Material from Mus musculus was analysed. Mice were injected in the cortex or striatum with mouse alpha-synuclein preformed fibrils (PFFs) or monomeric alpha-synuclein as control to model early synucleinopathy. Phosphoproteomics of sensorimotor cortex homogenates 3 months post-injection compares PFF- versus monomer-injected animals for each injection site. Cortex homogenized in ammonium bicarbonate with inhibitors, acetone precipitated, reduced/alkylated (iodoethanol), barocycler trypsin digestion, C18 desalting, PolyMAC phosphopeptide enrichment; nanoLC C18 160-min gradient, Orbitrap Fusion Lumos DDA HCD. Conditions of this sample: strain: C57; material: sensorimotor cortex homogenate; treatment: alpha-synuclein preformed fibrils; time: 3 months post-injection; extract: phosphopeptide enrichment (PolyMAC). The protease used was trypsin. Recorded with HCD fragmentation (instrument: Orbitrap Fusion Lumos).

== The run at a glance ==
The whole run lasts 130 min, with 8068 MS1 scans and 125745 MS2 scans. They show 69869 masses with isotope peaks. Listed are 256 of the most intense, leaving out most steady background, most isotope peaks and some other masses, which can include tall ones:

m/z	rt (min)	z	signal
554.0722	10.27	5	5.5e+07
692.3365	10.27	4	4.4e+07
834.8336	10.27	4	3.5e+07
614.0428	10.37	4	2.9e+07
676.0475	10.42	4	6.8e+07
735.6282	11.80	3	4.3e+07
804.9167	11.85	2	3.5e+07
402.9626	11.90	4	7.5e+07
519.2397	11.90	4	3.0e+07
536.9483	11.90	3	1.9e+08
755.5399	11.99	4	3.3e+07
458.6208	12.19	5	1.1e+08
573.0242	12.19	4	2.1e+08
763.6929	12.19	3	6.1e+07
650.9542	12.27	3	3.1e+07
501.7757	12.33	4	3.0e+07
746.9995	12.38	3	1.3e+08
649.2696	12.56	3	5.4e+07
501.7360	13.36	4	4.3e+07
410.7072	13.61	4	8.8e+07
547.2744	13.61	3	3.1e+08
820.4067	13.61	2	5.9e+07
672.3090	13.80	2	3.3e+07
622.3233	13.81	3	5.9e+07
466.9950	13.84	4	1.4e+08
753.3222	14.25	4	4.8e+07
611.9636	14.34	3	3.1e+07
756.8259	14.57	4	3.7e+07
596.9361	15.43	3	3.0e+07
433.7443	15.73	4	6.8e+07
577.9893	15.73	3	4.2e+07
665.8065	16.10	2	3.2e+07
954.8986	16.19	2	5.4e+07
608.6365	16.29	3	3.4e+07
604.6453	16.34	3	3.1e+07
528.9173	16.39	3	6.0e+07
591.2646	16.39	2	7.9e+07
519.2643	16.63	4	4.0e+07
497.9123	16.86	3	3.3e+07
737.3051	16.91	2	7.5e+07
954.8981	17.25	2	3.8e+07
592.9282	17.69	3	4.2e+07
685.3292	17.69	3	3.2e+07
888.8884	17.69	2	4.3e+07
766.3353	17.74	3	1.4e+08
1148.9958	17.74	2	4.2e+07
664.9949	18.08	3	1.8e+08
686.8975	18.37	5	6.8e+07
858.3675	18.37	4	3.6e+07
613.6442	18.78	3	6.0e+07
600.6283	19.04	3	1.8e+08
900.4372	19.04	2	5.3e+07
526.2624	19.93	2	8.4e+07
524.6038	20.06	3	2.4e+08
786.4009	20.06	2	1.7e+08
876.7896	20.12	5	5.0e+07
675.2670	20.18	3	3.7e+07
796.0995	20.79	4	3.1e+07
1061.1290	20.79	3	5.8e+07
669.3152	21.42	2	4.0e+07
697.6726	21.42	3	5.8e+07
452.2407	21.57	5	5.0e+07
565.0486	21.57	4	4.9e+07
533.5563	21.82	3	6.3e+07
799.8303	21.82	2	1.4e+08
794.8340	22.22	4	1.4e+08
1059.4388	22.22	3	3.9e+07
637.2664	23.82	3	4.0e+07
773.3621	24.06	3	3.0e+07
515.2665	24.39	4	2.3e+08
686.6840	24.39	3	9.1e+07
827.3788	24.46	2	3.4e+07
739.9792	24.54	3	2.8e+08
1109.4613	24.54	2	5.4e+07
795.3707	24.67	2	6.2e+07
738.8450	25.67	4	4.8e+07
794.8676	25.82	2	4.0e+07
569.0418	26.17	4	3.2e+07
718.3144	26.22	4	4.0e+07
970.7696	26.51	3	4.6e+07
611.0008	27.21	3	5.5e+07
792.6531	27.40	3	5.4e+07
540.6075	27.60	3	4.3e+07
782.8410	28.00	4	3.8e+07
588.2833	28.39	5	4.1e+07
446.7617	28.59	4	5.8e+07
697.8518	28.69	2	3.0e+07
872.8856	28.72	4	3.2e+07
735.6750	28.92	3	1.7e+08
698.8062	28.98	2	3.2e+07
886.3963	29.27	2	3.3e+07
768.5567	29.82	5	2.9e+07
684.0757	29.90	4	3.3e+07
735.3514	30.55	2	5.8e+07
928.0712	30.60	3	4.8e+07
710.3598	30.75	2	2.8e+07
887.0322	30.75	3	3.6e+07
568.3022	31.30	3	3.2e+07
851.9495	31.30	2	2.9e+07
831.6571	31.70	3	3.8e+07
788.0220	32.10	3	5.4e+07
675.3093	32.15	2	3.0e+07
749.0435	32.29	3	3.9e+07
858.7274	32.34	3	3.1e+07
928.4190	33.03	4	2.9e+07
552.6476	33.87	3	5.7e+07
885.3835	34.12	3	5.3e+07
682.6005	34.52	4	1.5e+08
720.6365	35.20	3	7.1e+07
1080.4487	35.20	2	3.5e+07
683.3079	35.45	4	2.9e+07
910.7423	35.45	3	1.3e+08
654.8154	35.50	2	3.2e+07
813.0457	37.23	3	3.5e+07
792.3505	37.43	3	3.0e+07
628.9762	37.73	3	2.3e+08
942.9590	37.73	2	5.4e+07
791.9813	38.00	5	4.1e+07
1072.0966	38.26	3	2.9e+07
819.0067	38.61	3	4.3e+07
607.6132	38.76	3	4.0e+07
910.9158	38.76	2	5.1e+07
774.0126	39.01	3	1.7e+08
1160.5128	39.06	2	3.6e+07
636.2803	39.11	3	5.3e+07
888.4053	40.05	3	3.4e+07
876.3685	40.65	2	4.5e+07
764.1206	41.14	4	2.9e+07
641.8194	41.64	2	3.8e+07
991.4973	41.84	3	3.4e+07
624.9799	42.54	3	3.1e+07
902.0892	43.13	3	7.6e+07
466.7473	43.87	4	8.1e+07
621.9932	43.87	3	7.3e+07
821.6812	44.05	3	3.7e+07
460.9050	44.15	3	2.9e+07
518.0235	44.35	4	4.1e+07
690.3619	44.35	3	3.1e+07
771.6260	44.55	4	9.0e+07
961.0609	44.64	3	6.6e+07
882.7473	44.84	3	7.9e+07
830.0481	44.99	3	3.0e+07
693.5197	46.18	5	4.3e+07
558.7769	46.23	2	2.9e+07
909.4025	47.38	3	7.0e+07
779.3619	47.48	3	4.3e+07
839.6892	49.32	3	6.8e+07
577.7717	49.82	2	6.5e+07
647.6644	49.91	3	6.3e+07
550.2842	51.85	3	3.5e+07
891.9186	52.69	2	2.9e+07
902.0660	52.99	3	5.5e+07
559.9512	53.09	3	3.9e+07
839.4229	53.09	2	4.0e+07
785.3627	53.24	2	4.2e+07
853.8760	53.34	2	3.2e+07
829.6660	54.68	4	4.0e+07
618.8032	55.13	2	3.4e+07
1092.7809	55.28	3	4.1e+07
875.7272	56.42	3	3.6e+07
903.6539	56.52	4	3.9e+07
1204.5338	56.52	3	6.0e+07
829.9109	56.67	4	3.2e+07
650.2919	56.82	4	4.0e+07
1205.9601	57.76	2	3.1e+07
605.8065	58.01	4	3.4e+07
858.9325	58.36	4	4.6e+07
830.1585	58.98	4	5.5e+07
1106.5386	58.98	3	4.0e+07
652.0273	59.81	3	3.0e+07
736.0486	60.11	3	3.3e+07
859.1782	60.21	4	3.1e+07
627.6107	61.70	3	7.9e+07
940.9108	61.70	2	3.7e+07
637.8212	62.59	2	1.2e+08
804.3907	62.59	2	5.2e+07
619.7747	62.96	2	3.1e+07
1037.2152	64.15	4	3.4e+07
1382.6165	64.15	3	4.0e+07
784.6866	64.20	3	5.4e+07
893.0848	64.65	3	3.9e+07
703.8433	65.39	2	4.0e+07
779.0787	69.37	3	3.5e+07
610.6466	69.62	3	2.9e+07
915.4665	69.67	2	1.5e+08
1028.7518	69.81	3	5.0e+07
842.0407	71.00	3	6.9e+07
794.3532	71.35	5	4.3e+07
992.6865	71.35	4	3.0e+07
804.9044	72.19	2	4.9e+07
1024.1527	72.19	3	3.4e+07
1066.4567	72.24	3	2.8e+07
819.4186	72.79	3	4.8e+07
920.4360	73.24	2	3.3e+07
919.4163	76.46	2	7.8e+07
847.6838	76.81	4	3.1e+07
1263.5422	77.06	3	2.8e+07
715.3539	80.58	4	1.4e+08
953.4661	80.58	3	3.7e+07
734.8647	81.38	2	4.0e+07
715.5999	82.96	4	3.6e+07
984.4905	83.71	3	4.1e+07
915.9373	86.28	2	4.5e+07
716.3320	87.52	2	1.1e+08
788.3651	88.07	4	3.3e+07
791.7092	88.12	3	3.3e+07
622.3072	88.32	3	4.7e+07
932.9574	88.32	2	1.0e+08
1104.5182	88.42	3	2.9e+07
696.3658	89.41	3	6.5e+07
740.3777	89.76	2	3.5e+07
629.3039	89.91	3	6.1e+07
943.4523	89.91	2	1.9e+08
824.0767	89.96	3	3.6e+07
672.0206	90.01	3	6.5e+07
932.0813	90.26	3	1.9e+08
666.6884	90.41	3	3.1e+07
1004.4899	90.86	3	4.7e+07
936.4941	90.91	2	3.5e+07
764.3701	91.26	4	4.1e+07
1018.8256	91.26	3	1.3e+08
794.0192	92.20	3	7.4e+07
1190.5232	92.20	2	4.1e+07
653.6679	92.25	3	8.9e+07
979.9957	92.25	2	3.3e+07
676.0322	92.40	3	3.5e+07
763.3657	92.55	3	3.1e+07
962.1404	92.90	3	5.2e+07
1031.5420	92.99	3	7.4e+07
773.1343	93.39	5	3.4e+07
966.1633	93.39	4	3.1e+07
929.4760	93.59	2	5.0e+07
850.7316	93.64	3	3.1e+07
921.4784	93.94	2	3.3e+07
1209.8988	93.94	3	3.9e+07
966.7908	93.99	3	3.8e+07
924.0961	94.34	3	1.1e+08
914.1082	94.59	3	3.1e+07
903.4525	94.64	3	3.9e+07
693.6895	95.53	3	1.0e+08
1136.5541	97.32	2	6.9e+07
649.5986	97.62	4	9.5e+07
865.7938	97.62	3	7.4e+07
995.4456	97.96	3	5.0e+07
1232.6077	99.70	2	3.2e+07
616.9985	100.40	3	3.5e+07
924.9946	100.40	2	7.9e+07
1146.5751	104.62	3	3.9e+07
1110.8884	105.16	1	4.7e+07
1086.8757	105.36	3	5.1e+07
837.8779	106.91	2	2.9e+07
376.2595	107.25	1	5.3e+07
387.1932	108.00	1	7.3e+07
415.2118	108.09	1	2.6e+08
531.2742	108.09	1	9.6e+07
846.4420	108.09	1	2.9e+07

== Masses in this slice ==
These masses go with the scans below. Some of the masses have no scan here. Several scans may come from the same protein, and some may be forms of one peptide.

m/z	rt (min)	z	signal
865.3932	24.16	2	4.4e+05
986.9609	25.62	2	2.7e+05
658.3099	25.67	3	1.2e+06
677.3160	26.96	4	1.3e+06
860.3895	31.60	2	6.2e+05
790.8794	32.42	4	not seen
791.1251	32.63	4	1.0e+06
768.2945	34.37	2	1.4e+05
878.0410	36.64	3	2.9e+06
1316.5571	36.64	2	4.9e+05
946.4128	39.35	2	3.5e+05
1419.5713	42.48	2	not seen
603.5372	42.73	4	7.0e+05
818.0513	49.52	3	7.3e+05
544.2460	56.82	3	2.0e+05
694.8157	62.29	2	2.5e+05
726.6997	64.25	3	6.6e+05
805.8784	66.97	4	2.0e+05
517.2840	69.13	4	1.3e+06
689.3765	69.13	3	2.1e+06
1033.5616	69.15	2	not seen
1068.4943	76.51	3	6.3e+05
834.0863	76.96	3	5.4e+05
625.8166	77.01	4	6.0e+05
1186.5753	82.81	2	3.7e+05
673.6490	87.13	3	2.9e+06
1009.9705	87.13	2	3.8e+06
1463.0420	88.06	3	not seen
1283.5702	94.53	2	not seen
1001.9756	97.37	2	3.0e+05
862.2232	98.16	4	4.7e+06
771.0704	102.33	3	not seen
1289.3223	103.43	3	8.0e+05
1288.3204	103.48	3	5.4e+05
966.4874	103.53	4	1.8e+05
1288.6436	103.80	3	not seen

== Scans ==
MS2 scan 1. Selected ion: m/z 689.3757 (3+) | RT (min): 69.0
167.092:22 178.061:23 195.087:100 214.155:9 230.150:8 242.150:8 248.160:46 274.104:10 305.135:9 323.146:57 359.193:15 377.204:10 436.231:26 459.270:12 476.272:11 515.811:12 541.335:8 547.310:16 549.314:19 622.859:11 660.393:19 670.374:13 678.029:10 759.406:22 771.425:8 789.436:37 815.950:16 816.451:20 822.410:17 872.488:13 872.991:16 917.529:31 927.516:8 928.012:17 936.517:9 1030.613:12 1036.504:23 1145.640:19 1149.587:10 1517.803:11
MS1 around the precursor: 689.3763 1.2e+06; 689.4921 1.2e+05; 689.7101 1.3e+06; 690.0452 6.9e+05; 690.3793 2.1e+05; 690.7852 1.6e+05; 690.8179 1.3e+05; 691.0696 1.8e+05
Assignments: y(2) = 248.160, y(3) = 377.204, y(4) = 476.272, y(5) = 547.310, y(6) = 660.393, y(7) = 789.436, y(8) = 917.529, y(8)++ = 459.270, y(9) = 1030.613, y(9)++ = 515.811, y(10) = 1145.640, y(11)++ = 622.859, y(14) = 1517.803, y(14)++ = 759.406, y(15)++ = 815.950, y(16)++ = 872.488, y(17)++ = 936.517, y(18)+++ = 670.374, b(2) = 195.087, b(3) = 323.146, b(4) = 436.231, b(5) = 549.314, b(8) = 822.410, b(10) = 1036.504, b(11) = 1149.587, y(2)-H2O = 230.150, y(3)-H2O = 359.193, y(7)-H2O = 771.425, y(17)-H2O++ = 927.516, y(17)-NH3++ = 928.012, b(3)-H2O = 305.135, a(2) = 167.092, internal QL-CO = 214.155, internal QL = 242.150, internal SAD = 274.104, y(15)++ 13C = 816.451, y(16)++ 13C = 872.991
Peptide candidates:
1. GHQLLSADVDIKELAVETK | 99%
Source protein: Vesicle-fusing ATPase (Nsf, P46460)

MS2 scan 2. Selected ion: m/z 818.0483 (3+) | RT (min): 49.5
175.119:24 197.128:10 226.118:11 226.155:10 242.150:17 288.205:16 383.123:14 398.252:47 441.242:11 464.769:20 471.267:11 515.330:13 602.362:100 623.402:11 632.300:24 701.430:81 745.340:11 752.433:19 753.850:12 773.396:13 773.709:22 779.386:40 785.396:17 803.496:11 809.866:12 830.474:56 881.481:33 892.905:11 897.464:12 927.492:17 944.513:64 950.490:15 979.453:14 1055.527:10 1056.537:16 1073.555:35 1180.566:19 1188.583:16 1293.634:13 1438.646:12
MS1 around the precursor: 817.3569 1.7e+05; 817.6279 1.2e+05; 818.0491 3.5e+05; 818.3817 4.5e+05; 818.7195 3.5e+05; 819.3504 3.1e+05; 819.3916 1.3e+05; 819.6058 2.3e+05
Assignments: y(1) = 175.119, y(2) = 288.205, y(4) = 515.330, y(5) = 602.362, y(6) = 701.430, y(7) = 830.474, y(8) = 944.513, y(9) = 1073.555, y(10) = 1188.583, b(2) = 242.150, b(3) = 398.252, b(5) = 623.402, b(6) = 752.433, b(7) = 881.481, b(7)++ = 441.242, y(8)-NH3 = 927.492, y(9)-NH3 = 1056.537, precursor-H3PO4+++ = 785.396, internal PK = 226.155
Peptide candidates:
1. LQRPKEES(ph)SEDENEVSNILR | 55%
2. LQRPKEESS(ph)EDENEVSNILR | 40%
The doubt is over which residue is modified.
Source protein: OTU domain-containing protein 4 (Otud4, B2RRE7)

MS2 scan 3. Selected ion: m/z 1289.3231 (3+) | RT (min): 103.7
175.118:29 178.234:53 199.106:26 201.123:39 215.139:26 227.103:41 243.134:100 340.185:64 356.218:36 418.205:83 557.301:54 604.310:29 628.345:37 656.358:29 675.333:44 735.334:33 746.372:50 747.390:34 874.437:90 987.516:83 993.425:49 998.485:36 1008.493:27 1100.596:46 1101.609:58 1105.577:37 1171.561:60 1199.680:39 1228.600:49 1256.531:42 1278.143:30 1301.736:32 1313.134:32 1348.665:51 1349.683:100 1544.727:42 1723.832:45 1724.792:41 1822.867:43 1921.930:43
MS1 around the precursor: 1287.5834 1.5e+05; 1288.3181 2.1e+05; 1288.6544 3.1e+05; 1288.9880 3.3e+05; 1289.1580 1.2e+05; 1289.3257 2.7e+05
Assignments: y(1) = 175.118, y(5) = 604.310, y(6) = 675.333, y(7) = 746.372, y(8) = 874.437, y(9) = 987.516, y(10) = 1100.596, y(11) = 1199.680, b(2) = 243.134, b(3) = 356.218, b(15)-NH3 = 1723.832, a(2) = 215.139, y(10) 13C = 1101.609
Peptide candidates:
1. ELIVDAEDTWIRLEGLSENTDYTVLLQAAQEATR at M+3 | 85%
Source protein: Tenascin-R (Tnr, Q8BYI9)

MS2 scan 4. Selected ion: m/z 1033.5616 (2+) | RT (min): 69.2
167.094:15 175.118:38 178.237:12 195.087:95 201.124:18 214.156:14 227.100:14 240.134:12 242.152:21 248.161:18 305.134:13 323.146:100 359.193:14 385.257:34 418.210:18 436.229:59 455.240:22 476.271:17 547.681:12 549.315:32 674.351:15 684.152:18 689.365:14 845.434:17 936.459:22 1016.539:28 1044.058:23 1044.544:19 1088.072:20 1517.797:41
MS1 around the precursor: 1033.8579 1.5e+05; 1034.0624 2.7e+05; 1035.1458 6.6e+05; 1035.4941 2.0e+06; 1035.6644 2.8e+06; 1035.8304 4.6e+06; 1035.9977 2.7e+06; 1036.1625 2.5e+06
The same neutral mass as scan 1, at another charge and at about the same time. The peaks in common include scan 1's b(2), b(3), b(4), b(5), y(2), y(4) and y(14).
Assignments: y(2) = 248.161, y(4) = 476.271, y(14) = 1517.797, b(2) = 195.087, b(3) = 323.146, b(4) = 436.229, b(5) = 549.315, y(3)-H2O = 359.193, b(3)-H2O = 305.134, b(7)-H2O = 689.365, a(2) = 167.094, internal LS = 201.124, internal QL-CO = 214.156, internal QL = 242.152
Peptide candidates:
1. GHQLLSADVDIKELAVETK | 90%
Source protein: Vesicle-fusing ATPase (Nsf, P46460)

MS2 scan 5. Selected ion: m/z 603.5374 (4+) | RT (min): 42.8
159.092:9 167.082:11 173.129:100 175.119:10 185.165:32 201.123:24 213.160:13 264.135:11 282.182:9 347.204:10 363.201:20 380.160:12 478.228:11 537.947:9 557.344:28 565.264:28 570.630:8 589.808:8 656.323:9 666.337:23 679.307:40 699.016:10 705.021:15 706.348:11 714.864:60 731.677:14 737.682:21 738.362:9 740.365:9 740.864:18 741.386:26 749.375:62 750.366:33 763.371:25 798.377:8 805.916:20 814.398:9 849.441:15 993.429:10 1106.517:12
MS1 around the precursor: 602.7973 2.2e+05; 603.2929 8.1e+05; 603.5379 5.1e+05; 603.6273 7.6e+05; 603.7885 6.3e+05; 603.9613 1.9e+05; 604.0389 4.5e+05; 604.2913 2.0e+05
Assignments: y(1) = 175.119, y(3) = 347.204, y(5) = 557.344, y(16)+++ = 656.323, y(18)+++ = 737.682, b(2) = 201.123, y(7)-H3PO4 = 741.386, y(14)-H3PO4++ = 814.398, a(2) = 173.129, internal PLA = 282.182, W immonium = 159.092
Peptide candidates:
1. TVEDLKNNESQWKDS(ph)PLATR | 90%
Source protein: Ubiquitin conjugation factor E4 B (Ube4b, Q9ES00)

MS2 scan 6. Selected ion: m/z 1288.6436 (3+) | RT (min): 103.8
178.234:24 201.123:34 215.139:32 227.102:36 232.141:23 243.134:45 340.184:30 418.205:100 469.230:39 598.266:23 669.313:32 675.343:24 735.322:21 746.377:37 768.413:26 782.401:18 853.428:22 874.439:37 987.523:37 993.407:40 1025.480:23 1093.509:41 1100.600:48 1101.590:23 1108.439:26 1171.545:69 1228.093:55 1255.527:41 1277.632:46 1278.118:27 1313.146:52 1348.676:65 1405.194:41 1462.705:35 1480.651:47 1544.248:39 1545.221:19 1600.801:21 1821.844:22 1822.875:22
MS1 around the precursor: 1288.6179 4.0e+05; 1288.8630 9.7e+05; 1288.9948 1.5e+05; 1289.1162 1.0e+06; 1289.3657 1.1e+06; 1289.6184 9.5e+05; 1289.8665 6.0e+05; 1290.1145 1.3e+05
Assignments: y(6) = 675.343, y(7) = 746.377, y(8) = 874.439, y(9) = 987.523, y(10) = 1100.600, b(2) = 243.134, a(2) = 215.139
Peptide candidates:
1. ELIVDAEDTWIRLEGLSEN(deam)TDYTVLLQAAQEATR | 35%
2. ELIVDAEDTWIRLEGLSENTDYTVLLQAAQEATR at M+1 | 10%
A deamidated peptide is hard to tell from a heavier isotope of the unmodified one.
Source protein: Tenascin-R (Tnr, Q8BYI9), if the peptide is right

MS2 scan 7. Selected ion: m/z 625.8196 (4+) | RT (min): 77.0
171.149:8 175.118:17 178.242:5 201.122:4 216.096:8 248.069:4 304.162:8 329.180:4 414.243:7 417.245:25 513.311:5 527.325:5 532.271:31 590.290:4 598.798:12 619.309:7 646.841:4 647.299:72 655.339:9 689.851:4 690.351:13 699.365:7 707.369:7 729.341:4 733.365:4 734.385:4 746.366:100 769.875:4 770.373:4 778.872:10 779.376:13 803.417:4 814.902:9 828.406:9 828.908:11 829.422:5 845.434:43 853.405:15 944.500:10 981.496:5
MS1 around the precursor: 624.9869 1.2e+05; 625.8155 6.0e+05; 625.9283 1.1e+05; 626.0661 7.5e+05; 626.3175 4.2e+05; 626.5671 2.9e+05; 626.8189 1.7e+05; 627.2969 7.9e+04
Assignments: y(1) = 175.118, y(2) = 304.162, y(3) = 417.245, y(4) = 532.271, y(5) = 647.299, y(6) = 746.366, y(7) = 845.434, y(8) = 944.500, b(5) = 619.309, b(6) = 690.351, b(7) = 853.405, b(8) = 981.496, b(10)++ = 598.798, b(11)++ = 655.339, b(13)++ = 778.872, b(14)++ = 828.406, y(6)-NH3 = 729.341, b(10)-NH3++ = 590.290, b(12)-H2O++ = 689.851, internal LS = 201.122, internal SQ = 216.096, internal SC(cam) = 248.069, internal SQL = 329.180, b(13)++ 13C = 779.376, b(14)++ 13C = 828.908
Peptide candidates:
1. KIFDDAYKSQLSC(cam)VVVDDIER | 90%
Source protein: Vesicle-fusing ATPase (Nsf, P46460)

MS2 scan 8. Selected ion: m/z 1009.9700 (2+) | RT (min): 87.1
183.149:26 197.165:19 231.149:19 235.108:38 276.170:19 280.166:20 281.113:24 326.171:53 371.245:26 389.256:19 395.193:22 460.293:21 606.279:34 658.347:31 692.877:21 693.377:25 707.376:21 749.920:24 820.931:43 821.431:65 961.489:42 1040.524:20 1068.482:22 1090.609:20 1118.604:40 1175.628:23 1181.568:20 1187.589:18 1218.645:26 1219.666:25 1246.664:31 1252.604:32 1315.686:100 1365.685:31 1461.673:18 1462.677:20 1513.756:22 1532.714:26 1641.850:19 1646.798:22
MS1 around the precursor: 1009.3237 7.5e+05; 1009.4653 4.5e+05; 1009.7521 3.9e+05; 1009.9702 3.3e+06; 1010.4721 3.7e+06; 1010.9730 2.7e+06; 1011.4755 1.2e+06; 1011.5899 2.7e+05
Assignments: y(2) = 281.113, y(5) = 606.279, b(2) = 276.170, b(3) = 389.256, b(4) = 460.293, b(9) = 1118.604, b(10) = 1175.628, b(11) = 1246.664, y(13)-H3PO4 = 1461.673, y(14)-H3PO4 = 1532.714, b(3)-H2O = 371.245, b(12)-H3PO4 = 1315.686, b(12)-H3PO4++ = 658.347, b(15)-H3PO4++ = 820.931, a(9) = 1090.609, internal PLD = 326.171, b(15)-H3PO4++ 13C = 821.431, y(13)-H3PO4 13C = 1462.677
Peptide candidates:
1. KFLALMREEGAS(ph)PLDFD | 99%
Source protein: Vesicle-fusing ATPase (Nsf, P46460)

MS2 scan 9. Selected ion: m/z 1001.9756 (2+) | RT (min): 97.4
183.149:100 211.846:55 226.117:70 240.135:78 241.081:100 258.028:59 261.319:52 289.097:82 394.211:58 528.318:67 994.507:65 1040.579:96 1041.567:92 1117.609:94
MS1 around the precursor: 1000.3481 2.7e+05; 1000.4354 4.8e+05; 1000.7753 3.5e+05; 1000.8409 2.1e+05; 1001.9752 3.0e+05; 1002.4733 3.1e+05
Assignments: y(8) = 1040.579, b(2) = 289.097
Peptide candidates:
1. C(cam)QC(cam)TDGQIYEIFSLIR | 55%
Source protein: Dihydropyrimidinase-related protein 4 (Dpysl4, O35098), if the peptide is right

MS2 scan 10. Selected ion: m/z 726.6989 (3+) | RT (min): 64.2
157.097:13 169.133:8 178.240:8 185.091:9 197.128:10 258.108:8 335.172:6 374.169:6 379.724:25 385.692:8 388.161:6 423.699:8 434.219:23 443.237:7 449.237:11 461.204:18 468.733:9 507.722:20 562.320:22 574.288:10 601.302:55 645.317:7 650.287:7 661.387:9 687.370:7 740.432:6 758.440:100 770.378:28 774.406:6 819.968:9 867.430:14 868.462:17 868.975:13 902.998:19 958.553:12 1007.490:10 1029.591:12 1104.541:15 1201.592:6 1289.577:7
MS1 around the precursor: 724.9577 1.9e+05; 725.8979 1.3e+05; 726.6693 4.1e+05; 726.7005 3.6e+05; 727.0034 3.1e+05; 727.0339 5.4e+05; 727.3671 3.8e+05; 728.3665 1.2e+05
Assignments: y(5) = 449.237, y(6) = 562.320, y(7) = 661.387, y(8) = 758.440, y(8)++ = 379.724, y(10) = 958.553, y(11) = 1029.591, y(16)++ = 819.968, y(8)-H2O = 740.432, y(18)-H3PO4++ = 902.998, b(3)-H2O = 258.108, b(20)-H2O++ = 1007.490, internal PV-CO = 169.133, internal PV = 197.128
Peptide candidates:
1. SSTPS(ph)PERQVASIPVLSGGTK | 80%
2. SST(ph)PSPERQVASIPVLSGGTK | 5%
The doubt is over which residue is modified.
Source protein: Intermembrane lipid transfer protein VPS13C (Vps13c, Q8BX70)

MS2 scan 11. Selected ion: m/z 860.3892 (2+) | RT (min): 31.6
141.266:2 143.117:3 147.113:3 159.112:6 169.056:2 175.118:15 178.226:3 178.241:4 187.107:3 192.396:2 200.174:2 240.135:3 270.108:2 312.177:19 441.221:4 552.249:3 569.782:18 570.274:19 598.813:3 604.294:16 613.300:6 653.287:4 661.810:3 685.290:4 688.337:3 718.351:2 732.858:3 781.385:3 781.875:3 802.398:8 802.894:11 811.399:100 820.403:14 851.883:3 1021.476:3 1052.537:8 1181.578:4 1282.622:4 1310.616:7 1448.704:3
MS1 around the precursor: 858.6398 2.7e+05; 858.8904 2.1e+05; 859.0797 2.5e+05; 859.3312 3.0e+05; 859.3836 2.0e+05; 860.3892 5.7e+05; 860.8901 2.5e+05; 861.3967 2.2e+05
Assignments: y(1) = 175.118, y(2) = 312.177, y(3) = 441.221, y(5) = 685.290, y(9)++ = 569.782, y(10)++ = 653.287, b(2) = 187.107, y(4)-H2O = 552.249, y(10)-H3PO4++ = 604.294, y(11)-H3PO4++ = 661.810, y(12)-H3PO4++ = 718.351, b(10)-H3PO4 = 1052.537, b(11)-H3PO4 = 1181.578, b(12)-H3PO4 = 1310.616, a(2) = 159.112, precursor-H3PO4++ = 811.399, precursor-NH3++ = 851.883
Peptide candidates:
1. SVLDS(ph)PSRLDEEHR | 98%
Source protein: Dystrobrevin (Dtnb, G3UXK0)

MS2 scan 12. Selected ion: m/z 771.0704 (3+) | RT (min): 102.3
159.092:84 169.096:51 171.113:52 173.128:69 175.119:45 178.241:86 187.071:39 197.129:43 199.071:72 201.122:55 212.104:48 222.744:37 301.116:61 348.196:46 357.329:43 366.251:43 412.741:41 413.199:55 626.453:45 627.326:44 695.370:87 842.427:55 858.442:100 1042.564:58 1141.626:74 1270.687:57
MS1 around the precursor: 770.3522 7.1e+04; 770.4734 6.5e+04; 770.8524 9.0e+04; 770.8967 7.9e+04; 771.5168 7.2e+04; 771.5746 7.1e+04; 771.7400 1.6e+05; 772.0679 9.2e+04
Assignments: y(6) = 695.370, y(6)++ = 348.196, y(7) = 858.442, y(9) = 1042.564, y(10) = 1141.626, y(11) = 1270.687, y(15)++ = 842.427, y(2)-NH3 = 201.122, y(11)-NH3++ = 627.326, internal GL = 171.113, internal GQD = 301.116, W immonium = 159.092
Peptide candidates:
1. WAGLSIGQDIEVALYSFDKAK | 90%
Source protein: Vesicle-fusing ATPase (Nsf, P46460)

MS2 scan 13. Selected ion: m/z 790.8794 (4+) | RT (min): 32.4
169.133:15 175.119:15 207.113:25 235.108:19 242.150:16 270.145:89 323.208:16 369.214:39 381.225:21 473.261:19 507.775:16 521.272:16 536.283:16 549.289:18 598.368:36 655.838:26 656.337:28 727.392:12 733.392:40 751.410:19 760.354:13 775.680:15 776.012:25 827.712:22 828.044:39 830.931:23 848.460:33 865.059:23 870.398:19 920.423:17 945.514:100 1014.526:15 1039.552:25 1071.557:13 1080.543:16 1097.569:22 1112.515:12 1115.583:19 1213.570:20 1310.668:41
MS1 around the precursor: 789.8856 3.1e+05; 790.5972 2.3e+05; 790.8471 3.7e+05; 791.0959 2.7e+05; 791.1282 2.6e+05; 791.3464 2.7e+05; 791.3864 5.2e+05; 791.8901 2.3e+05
Assignments: y(1) = 175.119, y(5) = 598.368, y(9) = 1039.552, y(12) = 1310.668, y(12)++ = 655.838, y(16)++ = 830.931, b(10)-H3PO4 = 920.423, y(12)++ 13C = 656.337
Peptide candidates:
1. YGGSVGSRSS(ph)PPATDPGPVPSSPSQEPPTKR at M+1 | 30%
2. YGGS(ph)VGSRSSPPATDPGPVPSSPSQEPPTKR at M+1 | 10%
3. YGGSVGSRS(ph)SPPATDPGPVPSSPSQEPPTKR at M+1 | 5%
4. YGGSVGS(ph)RSSPPATDPGPVPSSPSQEPPTKR at M+1 | 5%
The doubt is over which residue is modified.
Source protein: UBX domain-containing protein 1 (Ubxn1, Q922Y1), if the peptide is right

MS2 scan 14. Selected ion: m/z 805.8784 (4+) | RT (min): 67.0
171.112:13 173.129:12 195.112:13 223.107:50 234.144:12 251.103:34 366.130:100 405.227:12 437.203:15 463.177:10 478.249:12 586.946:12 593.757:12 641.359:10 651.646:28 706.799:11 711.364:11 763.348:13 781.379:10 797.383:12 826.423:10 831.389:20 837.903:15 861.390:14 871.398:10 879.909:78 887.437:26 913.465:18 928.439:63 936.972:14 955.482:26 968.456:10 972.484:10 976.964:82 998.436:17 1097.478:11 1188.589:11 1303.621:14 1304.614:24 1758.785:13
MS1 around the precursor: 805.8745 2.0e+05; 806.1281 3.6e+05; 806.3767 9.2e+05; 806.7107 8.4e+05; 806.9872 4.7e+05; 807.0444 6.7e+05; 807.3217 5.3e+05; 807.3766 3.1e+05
Assignments: y(3) = 405.227, y(5) = 641.359, y(8) = 913.465, y(10) = 1188.589, y(11) = 1303.621, y(14)++ = 837.903, y(15)++ = 887.437, y(16)++ = 936.972, y(17)++ = 972.484
Peptide candidates:
1. C(cam)PTDELSLSNC(cam)AVVNEKDFQSGQHVMVR | 90%
Source protein: Vesicle-fusing ATPase (Nsf, P46460)

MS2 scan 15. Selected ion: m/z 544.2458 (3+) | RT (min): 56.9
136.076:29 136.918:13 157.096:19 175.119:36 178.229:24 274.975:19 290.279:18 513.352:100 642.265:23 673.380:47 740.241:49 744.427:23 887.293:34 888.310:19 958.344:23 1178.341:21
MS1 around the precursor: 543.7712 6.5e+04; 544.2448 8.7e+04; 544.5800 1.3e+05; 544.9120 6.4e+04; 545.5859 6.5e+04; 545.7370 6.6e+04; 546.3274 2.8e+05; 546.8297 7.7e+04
Assignments: y(1) = 175.119, y(4) = 513.352, y(5) = 673.380, y(6) = 744.427, b(5) = 740.241, b(6) = 887.293, b(7) = 958.344, b(5)-H3PO4 = 642.265
Peptide candidates:
1. RDS(ph)WDFAC(cam)PLKR | 90%
Source protein: Kelch-like protein 26 (Klhl26, Q8BGY4)

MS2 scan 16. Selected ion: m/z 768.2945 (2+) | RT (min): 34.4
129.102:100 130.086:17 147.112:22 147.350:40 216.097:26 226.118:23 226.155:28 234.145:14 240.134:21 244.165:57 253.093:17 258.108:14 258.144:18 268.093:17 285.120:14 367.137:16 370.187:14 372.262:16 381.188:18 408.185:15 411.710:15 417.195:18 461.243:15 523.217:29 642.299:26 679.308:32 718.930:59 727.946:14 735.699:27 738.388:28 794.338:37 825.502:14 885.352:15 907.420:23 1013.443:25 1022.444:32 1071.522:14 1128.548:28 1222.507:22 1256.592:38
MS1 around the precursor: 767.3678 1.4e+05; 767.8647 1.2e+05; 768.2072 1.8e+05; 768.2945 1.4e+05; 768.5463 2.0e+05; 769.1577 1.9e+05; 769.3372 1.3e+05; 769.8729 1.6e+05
Assignments: y(1) = 147.112, y(4) = 523.217, y(6) = 679.308, y(7) = 794.338, y(8) = 907.420, y(9) = 1022.444, b(2) = 216.097, y(1)-H2O = 129.102, y(1)-NH3 = 130.086, y(2)-H2O = 258.144, y(11)-H3PO4 = 1222.507, b(3)-H3PO4 = 285.120
Peptide candidates:
1. SQS(ph)MDIDGVSC(cam)EK | 98%
Source protein: Ubiquitin conjugation factor E4 B (Ube4b, Q9ES00)

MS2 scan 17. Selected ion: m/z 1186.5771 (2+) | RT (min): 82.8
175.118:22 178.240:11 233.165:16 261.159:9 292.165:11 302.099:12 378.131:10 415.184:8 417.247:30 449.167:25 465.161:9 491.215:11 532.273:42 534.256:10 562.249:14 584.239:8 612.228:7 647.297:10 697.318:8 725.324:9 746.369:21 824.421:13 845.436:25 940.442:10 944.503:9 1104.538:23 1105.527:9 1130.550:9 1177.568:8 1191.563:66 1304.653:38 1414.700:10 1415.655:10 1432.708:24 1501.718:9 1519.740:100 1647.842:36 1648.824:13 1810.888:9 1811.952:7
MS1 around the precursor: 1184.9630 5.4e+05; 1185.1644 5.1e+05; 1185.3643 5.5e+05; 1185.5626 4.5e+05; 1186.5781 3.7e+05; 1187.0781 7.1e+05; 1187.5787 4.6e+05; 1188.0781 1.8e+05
Compared with scan 7, the neutral mass is about 128.11 Da lighter. Recurring here: that scan's y(1), y(3), y(4), y(5), y(6), y(7) and y(8). Moved by the same mass: that scan's b(6) to 562.249 (b(5) here).
Assignments: y(1) = 175.118, y(3) = 417.247, y(4) = 532.273, y(5) = 647.297, y(6) = 746.369, y(7) = 845.436, y(8) = 944.503, y(9) = 1104.538, y(10) = 1191.563, y(11) = 1304.653, y(12) = 1432.708, y(13) = 1519.740, y(14) = 1647.842, y(14)++ = 824.421, y(15) = 1810.888, b(2) = 261.159, b(4) = 491.215, b(5) = 562.249, b(8) = 940.442, y(12)-H2O = 1414.700, y(13)-H2O = 1501.718, a(2) = 233.165, a(5) = 534.256, precursor-H2O++ = 1177.568, internal YK = 292.165, internal DDA = 302.099, internal FDD = 378.131, internal FDDA = 449.167, internal DDAY = 465.161
Peptide candidates:
1. IFDDAYKSQLSC(cam)VVVDDIER | 99%
Source protein: Vesicle-fusing ATPase (Nsf, P46460)

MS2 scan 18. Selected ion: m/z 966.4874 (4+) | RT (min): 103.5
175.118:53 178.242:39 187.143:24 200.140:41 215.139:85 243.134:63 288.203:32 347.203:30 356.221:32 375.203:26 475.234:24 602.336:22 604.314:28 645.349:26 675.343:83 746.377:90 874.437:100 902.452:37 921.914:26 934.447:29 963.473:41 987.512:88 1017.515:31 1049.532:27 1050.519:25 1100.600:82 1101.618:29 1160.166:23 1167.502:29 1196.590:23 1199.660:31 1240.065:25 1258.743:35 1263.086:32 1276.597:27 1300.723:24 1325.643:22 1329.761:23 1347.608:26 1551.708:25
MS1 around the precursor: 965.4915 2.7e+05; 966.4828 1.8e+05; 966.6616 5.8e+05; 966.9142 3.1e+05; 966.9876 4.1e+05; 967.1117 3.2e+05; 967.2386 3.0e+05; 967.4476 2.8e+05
Assignments: y(1) = 175.118, y(3) = 347.203, y(5) = 604.314, y(6) = 675.343, y(7) = 746.377, y(8) = 874.437, y(9) = 987.512, y(10) = 1100.600, y(11) = 1199.660, y(12) = 1300.723, b(2) = 243.134, b(3) = 356.221, a(2) = 215.139
Peptide candidates:
1. ELIVDAEDTWIRLEGLSENTDYTVLLQAAQEATR | 90%
Source protein: Tenascin-R (Tnr, Q8BYI9)

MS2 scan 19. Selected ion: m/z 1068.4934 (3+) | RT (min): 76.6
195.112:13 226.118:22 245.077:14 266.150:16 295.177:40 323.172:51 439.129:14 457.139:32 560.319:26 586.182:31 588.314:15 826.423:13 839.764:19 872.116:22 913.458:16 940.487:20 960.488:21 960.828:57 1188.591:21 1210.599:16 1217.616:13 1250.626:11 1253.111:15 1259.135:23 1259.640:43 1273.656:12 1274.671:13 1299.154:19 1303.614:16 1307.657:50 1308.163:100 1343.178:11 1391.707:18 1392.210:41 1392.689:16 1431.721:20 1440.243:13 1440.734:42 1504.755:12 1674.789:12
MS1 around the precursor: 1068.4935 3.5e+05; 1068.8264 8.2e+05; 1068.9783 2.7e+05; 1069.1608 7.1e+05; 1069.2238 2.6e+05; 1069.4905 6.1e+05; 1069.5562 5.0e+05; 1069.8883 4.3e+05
Assignments: y(7) = 826.423, y(8) = 913.458, y(10) = 1188.591, y(11) = 1303.614, y(12) = 1431.721, y(14) = 1674.789, y(22)++ = 1253.111, b(4) = 457.139, b(5) = 586.182, b(4)-H2O = 439.129
Peptide candidates:
1. C(pyrocam)PTDELSLSNC(cam)AVVNEKDFQSGQHVMVR | 35%
Source protein: Vesicle-fusing ATPase (Nsf, P46460), if the peptide is right

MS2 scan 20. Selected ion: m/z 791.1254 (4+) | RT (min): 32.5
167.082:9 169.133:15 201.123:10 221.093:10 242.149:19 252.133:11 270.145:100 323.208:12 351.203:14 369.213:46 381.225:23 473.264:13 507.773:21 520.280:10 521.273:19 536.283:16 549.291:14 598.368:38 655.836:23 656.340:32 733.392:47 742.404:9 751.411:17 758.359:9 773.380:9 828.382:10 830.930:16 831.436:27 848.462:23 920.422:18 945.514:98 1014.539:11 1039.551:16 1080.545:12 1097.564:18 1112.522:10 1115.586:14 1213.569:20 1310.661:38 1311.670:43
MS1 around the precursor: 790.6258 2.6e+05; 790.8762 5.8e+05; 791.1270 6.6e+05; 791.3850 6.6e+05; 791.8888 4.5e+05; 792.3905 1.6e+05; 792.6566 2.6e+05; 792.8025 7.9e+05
Assignments: y(5) = 598.368, y(9) = 1039.551, y(9)++ = 520.280, y(12) = 1310.661, y(12)++ = 655.836, y(16)++ = 830.930, b(2) = 221.093, b(10)-H3PO4 = 920.422, y(12)++ 13C = 656.340, y(16)++ 13C = 831.436, y(12) 13C = 1311.670
Peptide candidates:
1. YGGSVGSRSS(ph)PPATDPGPVPSSPSQEPPTKR at M+2 | 30%
2. YGGS(ph)VGSRSSPPATDPGPVPSSPSQEPPTKR at M+2 | 10%
3. YGGSVGSRS(ph)SPPATDPGPVPSSPSQEPPTKR at M+2 | 5%
4. YGGSVGS(ph)RSSPPATDPGPVPSSPSQEPPTKR at M+2 | 5%
The doubt is over which residue is modified.
Source protein: UBX domain-containing protein 1 (Ubxn1, Q922Y1), if the peptide is right

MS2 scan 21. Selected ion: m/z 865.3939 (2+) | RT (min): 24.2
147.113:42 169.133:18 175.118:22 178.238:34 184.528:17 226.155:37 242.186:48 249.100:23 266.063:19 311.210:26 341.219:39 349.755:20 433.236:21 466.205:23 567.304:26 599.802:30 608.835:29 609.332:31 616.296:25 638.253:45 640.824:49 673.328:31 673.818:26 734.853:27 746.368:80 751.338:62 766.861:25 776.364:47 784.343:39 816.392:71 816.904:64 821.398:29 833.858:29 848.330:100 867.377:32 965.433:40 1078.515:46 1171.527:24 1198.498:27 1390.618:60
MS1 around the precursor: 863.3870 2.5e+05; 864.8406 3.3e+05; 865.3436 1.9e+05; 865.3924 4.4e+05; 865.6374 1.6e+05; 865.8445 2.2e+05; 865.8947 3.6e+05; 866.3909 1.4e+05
Assignments: y(1) = 147.113, y(4) = 433.236, y(7) = 751.338, y(9) = 965.433, y(10) = 1078.515, b(2) = 242.186, y(14)-H3PO4 = 1390.618, b(3)-H3PO4 = 311.210, internal GALV = 341.219
Peptide candidates:
1. LKS(ph)DGALVDC(cam)GTSAQK | 90%
Source protein: Sepiapterin reductase (Spr, Q91XH5)

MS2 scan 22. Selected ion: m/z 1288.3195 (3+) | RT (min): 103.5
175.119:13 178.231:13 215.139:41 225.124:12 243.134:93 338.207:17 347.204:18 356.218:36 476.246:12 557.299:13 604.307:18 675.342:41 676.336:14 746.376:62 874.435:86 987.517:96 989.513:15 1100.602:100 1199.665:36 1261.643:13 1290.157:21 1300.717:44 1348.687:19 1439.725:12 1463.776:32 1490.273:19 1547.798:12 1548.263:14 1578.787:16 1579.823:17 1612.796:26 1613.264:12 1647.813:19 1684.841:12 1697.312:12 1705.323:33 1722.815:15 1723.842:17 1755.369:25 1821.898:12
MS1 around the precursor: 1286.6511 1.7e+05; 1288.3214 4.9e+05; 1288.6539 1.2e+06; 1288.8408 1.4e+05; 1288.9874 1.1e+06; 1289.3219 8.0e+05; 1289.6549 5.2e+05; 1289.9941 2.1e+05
Same neutral mass as scan 18, at another charge and at about the same time. Recurring here: scan 18's y(5), y(6), y(7), y(8), y(9), y(10), y(11) and y(12).
Assignments: y(1) = 175.119, y(3) = 347.204, y(4) = 476.246, y(5) = 604.307, y(6) = 675.342, y(7) = 746.376, y(8) = 874.435, y(9) = 987.517, y(10) = 1100.602, y(11) = 1199.665, y(12) = 1300.717, y(13) = 1463.776, y(14) = 1578.787, b(2) = 243.134, b(3) = 356.218, b(2)-H2O = 225.124, b(3)-H2O = 338.207, b(15)-NH3 = 1723.842, a(2) = 215.139
Peptide candidates:
1. ELIVDAEDTWIRLEGLSENTDYTVLLQAAQEATR | 90%
Source protein: Tenascin-R (Tnr, Q8BYI9)

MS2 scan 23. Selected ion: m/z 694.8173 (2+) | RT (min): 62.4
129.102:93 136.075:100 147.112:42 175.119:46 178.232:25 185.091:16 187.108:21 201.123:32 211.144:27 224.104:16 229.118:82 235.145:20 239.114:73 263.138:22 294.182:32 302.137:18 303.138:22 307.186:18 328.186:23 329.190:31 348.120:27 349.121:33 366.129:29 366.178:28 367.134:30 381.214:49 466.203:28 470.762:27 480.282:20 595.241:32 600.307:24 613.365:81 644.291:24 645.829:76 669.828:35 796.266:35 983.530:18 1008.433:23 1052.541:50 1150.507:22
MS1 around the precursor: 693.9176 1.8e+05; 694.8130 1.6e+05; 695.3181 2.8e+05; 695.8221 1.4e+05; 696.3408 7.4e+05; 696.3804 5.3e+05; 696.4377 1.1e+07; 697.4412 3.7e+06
Assignments: y(1) = 147.112, y(2) = 294.182, y(3) = 381.214, y(4) = 480.282, y(8) = 983.530, y(9) = 1150.507, y(10)++ = 644.291, b(2) = 239.114, b(6) = 796.266, b(8) = 1008.433, y(1)-H2O = 129.102, y(9)-H3PO4 = 1052.541, precursor-H3PO4++ = 645.829
Peptide candidates:
1. THS(ph)DQFLVSFK | 99%
Source protein: ATP synthase F(1) complex subunit gamma, mitochondrial (Atp5f1c, Q91VR2)

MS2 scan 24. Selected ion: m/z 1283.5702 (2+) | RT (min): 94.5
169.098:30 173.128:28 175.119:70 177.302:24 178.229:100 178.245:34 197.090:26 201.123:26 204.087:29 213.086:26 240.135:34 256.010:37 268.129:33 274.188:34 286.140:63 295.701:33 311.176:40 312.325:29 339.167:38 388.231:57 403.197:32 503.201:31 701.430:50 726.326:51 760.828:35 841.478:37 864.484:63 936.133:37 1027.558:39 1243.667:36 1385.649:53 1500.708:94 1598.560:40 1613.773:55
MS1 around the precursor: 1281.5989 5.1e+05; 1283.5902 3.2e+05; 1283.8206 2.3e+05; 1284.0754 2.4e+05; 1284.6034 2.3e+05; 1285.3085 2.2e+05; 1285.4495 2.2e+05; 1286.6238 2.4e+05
Assignments: y(1) = 175.119, y(2) = 274.188, y(3) = 388.231, y(6) = 701.430, y(7) = 864.484, y(8) = 1027.558, y(11) = 1385.649, y(12) = 1500.708, y(13) = 1613.773, b(3) = 286.140, b(2)-H2O = 197.090, b(3)-H2O = 268.129, b(7)-H3PO4 = 726.326, internal SL-CO = 173.128, internal SL = 201.123
Peptide candidates:
1. (ac)-ATALS(ph)EEELDNEDYYSLLNVR | 98%
Source protein: DnaJ homolog subfamily C member 11 (Dnajc11, Q5U458)

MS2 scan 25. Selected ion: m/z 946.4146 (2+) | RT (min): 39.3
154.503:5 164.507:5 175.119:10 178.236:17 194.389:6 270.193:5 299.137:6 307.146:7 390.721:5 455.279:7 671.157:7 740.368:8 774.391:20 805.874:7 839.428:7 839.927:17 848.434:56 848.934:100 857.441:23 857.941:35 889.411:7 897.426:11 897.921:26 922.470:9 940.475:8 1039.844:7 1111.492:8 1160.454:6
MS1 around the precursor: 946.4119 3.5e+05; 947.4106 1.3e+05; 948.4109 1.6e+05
Assignments: y(1) = 175.119, y(6) = 774.391, b(2) = 270.193, b(4) = 455.279, b(7)-H3PO4 = 740.368, precursor-H3PO4++ = 897.426
Peptide candidates:
1. LRGQS(ph)TDS(ph)LPQTIC(cam)R | 55%
2. LRGQST(ph)DS(ph)LPQTIC(cam)R | 30%
The doubt is over which residue is modified.
Source protein: FERM domain-containing protein 6 (Frmd6, Q8C0V9)

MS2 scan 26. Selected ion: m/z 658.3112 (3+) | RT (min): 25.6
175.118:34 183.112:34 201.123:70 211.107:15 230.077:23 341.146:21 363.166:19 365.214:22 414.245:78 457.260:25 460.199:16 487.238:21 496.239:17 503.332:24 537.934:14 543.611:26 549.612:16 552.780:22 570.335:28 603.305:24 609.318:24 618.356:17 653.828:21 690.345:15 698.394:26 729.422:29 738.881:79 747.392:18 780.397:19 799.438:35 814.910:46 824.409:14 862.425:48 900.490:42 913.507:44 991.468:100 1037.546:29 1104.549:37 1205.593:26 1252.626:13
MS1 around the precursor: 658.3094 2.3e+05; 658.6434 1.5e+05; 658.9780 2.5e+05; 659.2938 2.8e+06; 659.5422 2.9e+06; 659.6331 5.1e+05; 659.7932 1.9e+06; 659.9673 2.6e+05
Assignments: y(1) = 175.118, y(4) = 414.245, y(6) = 570.335, y(7) = 698.394, y(8) = 799.438, y(9) = 900.490, y(10) = 1037.546, y(14)++ = 738.881, y(15)-H3PO4++ = 780.397, b(2)-H2O = 211.107, b(5)-H3PO4 = 496.239, a(2) = 201.123, internal PQD = 341.146
Peptide candidates:
1. EVST(ph)PQDVHTTQGVPAAR | 95%
Source protein: Intermembrane lipid transfer protein VPS13C (Vps13c, Q8BX70)

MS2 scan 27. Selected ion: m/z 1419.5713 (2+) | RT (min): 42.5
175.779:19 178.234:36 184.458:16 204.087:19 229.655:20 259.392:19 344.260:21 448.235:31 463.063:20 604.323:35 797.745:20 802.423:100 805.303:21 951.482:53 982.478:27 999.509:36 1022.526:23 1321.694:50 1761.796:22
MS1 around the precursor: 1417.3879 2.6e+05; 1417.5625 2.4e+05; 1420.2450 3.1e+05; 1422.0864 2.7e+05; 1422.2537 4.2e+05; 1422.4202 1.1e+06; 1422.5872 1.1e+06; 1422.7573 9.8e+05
Assignments: y(3) = 448.235, y(5) = 604.323, y(7) = 802.423, y(9)-H3PO4 = 999.509, y(17)-H3PO4 = 1761.796
Peptide candidates:
1. MGSDGESDQASGTSSDEVQS(ph)PTGVC(cam)LR at M+1 | 60%
Source protein: Cyclin-dependent kinase 17 (Cdk17, Q8K0D0), if the peptide is right

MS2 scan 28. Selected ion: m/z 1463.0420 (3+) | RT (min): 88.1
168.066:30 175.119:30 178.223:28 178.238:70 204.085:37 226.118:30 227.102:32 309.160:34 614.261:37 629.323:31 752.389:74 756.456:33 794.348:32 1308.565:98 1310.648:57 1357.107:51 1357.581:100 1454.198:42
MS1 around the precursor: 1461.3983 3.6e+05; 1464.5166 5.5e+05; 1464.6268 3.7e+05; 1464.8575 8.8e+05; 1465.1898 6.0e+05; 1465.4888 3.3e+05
Assignments: -
Peptide candidates: no reliable match

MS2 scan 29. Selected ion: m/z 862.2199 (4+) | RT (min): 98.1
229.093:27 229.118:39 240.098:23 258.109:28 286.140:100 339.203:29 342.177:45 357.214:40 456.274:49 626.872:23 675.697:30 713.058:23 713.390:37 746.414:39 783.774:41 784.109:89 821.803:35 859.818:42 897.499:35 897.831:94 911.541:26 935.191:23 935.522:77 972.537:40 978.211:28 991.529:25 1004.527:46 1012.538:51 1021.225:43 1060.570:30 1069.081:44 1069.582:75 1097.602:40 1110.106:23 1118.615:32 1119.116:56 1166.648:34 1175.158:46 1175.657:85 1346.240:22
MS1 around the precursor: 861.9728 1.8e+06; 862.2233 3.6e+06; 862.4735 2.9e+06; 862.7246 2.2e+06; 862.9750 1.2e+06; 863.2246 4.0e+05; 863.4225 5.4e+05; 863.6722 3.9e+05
Assignments: y(8) = 911.541, y(8)++ = 456.274, y(11)++ = 626.872, y(18)++ = 1012.538, y(19)++ = 1069.081, y(19)+++ = 713.058, y(20)++ = 1118.615, y(21)++ = 1175.158, y(21)+++ = 783.774, y(24)++ = 1346.240, y(24)+++ = 897.831, y(25)+++ = 935.522, y(26)+++ = 978.211, y(27)+++ = 1021.225, b(2) = 229.118, b(3) = 286.140, b(18)++ = 991.529, y(19)-NH3++ = 1060.570, y(20)-NH3++ = 1110.106, y(21)-NH3++ = 1166.648, internal EQ-H2O = 240.098, internal EQ = 258.109, y(19)+++ 13C = 713.390, y(21)+++ 13C = 784.109, y(19)++ 13C = 1069.582, y(20)++ 13C = 1119.116, y(21)++ 13C = 1175.657
Peptide candidates:
1. IDGVEQLN(deam)NILVIGMTNRPDLIDEALLRPGR | 35%
2. IDGVEQLNN(deam)ILVIGMTNRPDLIDEALLRPGR | 25%
3. IDGVEQLNNILVIGMTN(deam)RPDLIDEALLRPGR | 10%
4. IDGVEQLNNILVIGMTNRPDLIDEALLRPGR at M+1 | 5%
Source protein: Vesicle-fusing ATPase (Nsf, P46460), if the peptide is right

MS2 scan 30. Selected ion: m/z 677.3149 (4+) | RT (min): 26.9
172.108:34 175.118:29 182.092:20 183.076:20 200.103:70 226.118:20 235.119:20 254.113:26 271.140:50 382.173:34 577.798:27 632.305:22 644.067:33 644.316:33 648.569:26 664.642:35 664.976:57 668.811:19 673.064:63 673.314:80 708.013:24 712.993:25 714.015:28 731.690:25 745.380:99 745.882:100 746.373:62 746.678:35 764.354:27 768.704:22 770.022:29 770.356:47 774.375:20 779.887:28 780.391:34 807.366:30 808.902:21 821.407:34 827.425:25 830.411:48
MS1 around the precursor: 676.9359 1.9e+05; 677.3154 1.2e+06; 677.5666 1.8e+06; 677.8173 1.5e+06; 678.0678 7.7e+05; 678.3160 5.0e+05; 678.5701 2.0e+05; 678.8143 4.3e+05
Assignments: y(1) = 175.118, y(7) = 827.425, y(11)++ = 577.798, y(14)++ = 745.380, y(18)+++ = 664.642, y(22)+++ = 770.022, b(2) = 200.103, b(3) = 271.140, y(15)-H3PO4++ = 779.887, y(16)-H3PO4++ = 830.411, b(2)-H2O = 182.092, b(2)-NH3 = 183.076, b(3)-NH3 = 254.113, b(4)-NH3 = 382.173, a(2) = 172.108, precursor-NH3++++ = 673.064, internal PH = 235.119, y(18)+++ 13C = 664.976, precursor-NH3++++ 13C = 673.314, y(14)++ 13C = 745.882, y(22)+++ 13C = 770.356, y(15)-H3PO4++ 13C = 780.391
Peptide candidates:
1. QAAQATGSPHTS(ph)PTHGGGRPMPMPVR | 85%
Source protein: Dystrobrevin (Dtnb, G3UXK0)

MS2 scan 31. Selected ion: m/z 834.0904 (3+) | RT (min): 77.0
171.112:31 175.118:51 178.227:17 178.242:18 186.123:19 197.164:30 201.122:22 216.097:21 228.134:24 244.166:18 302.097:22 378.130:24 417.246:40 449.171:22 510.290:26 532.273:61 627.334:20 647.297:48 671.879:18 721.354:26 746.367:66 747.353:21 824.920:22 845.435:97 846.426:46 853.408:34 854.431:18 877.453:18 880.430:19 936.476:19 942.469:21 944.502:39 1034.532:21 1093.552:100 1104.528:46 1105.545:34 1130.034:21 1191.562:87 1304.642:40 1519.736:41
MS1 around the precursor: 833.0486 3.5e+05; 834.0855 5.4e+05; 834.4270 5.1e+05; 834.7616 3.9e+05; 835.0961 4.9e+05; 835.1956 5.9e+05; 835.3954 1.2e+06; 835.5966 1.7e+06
Same neutral mass as scan 7, at another charge and at about the same time. Recurring here: that scan's b(7), y(1), y(3), y(4), y(5), y(6), y(7) and y(8).
Assignments: y(1) = 175.118, y(3) = 417.246, y(4) = 532.273, y(5) = 647.297, y(6) = 746.367, y(7) = 845.435, y(8) = 944.502, y(9) = 1104.528, y(10) = 1191.562, y(11) = 1304.642, y(13) = 1519.736, y(19)++ = 1130.034, b(7) = 853.408, b(3)-H2O++ = 186.123, internal LS = 201.122, internal SQ = 216.097, internal DDA = 302.097, internal FDD = 378.130
Peptide candidates:
1. KIFDDAYKSQLSC(cam)VVVDDIER | 90%
Source protein: Vesicle-fusing ATPase (Nsf, P46460)

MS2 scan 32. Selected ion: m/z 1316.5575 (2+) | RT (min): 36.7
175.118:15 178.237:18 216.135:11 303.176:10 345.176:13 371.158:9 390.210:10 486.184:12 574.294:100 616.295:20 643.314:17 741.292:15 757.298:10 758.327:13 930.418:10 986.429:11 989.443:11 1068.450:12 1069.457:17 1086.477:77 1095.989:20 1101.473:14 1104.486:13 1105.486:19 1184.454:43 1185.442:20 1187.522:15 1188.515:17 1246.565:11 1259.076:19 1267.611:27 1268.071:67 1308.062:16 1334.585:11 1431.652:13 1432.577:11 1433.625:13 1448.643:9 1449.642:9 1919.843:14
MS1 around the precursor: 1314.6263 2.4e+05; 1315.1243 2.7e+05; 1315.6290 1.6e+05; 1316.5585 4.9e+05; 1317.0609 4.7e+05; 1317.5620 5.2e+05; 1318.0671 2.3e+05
Assignments: y(1) = 175.118, y(2) = 303.176, y(3) = 390.210, y(5) = 574.294, y(6) = 741.292, y(11) = 1184.454, y(13) = 1432.577, b(2) = 216.135, b(3) = 345.176, b(6) = 616.295, b(10) = 986.429, b(11) = 1101.473, b(14) = 1448.643, y(6)-H3PO4 = 643.314, y(10)-H3PO4 = 989.443, y(11)-H3PO4 = 1086.477, y(12)-H3PO4 = 1187.522, y(13)-H3PO4 = 1334.585, b(14)-NH3 = 1431.652, precursor-NH3++ = 1308.062, internal PGTD = 371.158, internal PGTDD = 486.184, y(12)-H3PO4 13C = 1188.515, b(14) 13C = 1449.642
Peptide candidates:
1. SKEPSSPGTDDVFTPGSSDS(ph)PSSQR | 98%
Source protein: Sodium/hydrogen exchanger 1 (Slc9a1, Q61165)

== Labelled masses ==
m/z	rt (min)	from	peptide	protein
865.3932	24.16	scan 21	LKS(ph)DGALVDC(cam)GTSAQK	Spr
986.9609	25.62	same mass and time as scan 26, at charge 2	EVST(ph)PQDVHTTQGVPAAR	Vps13c
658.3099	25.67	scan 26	EVST(ph)PQDVHTTQGVPAAR	Vps13c
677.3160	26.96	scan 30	QAAQATGSPHTS(ph)PTHGGGRPMPMPVR	Dtnb
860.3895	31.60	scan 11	SVLDS(ph)PSRLDEEHR	Dtnb
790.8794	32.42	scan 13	YGGSVGSRSS(ph)PPATDPGPVPSSPSQEPPTKR at M+1 (only a guess)	Ubxn1, if the peptide is right
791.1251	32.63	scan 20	YGGSVGSRSS(ph)PPATDPGPVPSSPSQEPPTKR at M+2 (only a guess)	Ubxn1, if the peptide is right
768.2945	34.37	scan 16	SQS(ph)MDIDGVSC(cam)EK	Ube4b
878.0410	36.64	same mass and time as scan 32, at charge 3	SKEPSSPGTDDVFTPGSSDS(ph)PSSQR	Slc9a1
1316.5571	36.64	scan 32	SKEPSSPGTDDVFTPGSSDS(ph)PSSQR	Slc9a1
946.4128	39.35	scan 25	LRGQS(ph)TDS(ph)LPQTIC(cam)R (site uncertain)	Frmd6
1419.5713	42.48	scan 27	MGSDGESDQASGTSSDEVQS(ph)PTGVC(cam)LR at M+1 (uncertain)	Cdk17, if the peptide is right
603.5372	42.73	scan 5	TVEDLKNNESQWKDS(ph)PLATR	Ube4b
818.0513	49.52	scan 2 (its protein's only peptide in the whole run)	LQRPKEES(ph)SEDENEVSNILR (site uncertain)	Otud4 (rests on one peptide)
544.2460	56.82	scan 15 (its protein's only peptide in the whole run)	RDS(ph)WDFAC(cam)PLKR	Klhl26 (rests on one peptide)
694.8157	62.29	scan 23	THS(ph)DQFLVSFK	Atp5f1c
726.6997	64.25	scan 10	SSTPS(ph)PERQVASIPVLSGGTK (site uncertain)	Vps13c
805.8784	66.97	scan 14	C(cam)PTDELSLSNC(cam)AVVNEKDFQSGQHVMVR	Nsf
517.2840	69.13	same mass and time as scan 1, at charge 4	GHQLLSADVDIKELAVETK	Nsf
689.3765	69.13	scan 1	GHQLLSADVDIKELAVETK	Nsf
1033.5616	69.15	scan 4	GHQLLSADVDIKELAVETK	Nsf
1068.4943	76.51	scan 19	C(pyrocam)PTDELSLSNC(cam)AVVNEKDFQSGQHVMVR (only a guess)	Nsf, if the peptide is right
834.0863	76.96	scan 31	KIFDDAYKSQLSC(cam)VVVDDIER	Nsf
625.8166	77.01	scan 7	KIFDDAYKSQLSC(cam)VVVDDIER	Nsf
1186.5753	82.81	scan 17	IFDDAYKSQLSC(cam)VVVDDIER	Nsf
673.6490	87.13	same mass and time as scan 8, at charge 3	KFLALMREEGAS(ph)PLDFD	Nsf
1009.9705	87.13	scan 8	KFLALMREEGAS(ph)PLDFD	Nsf
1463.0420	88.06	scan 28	no label	-
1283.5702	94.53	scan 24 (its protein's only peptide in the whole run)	(ac)-ATALS(ph)EEELDNEDYYSLLNVR	Dnajc11 (rests on one peptide)
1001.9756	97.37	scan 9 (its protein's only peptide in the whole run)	C(cam)QC(cam)TDGQIYEIFSLIR (uncertain)	Dpysl4, if the peptide is right (rests on one peptide)
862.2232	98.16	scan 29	IDGVEQLN(deam)NILVIGMTNRPDLIDEALLRPGR (only a guess)	Nsf, if the peptide is right
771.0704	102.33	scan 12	WAGLSIGQDIEVALYSFDKAK	Nsf
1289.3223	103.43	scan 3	ELIVDAEDTWIRLEGLSENTDYTVLLQAAQEATR at M+3	Tnr
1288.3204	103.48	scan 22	ELIVDAEDTWIRLEGLSENTDYTVLLQAAQEATR	Tnr
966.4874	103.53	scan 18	ELIVDAEDTWIRLEGLSENTDYTVLLQAAQEATR	Tnr
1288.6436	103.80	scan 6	ELIVDAEDTWIRLEGLSEN(deam)TDYTVLLQAAQEATR (only a guess)	Tnr, if the peptide is right

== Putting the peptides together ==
- Scans 1, 4, 7, 8, 12, 14, 17 and 31: 6 peptides of Vesicle-fusing ATPase (Nsf, P46460). These scans cover residues 11-38, 69-89, 416-434, 587-607 and 728-744 of its 744 residues. Scans 19 and 29 may belong here too.
- Scans 5 and 16: 2 peptides of Ubiquitin conjugation factor E4 B (Ube4b, Q9ES00). These scans cover residues 103-115 and 660-679 of its 1173 residues.
- Scans 10 and 26: 2 peptides of Intermembrane lipid transfer protein VPS13C (Vps13c, Q8BX70). These scans cover residues 837-857 and 1394-1411 of its 3748 residues.
- Scans 11 and 30: 2 peptides of Dystrobrevin (Dtnb, G3UXK0). These scans cover residues 360-373 and 494-519 of its 566 residues.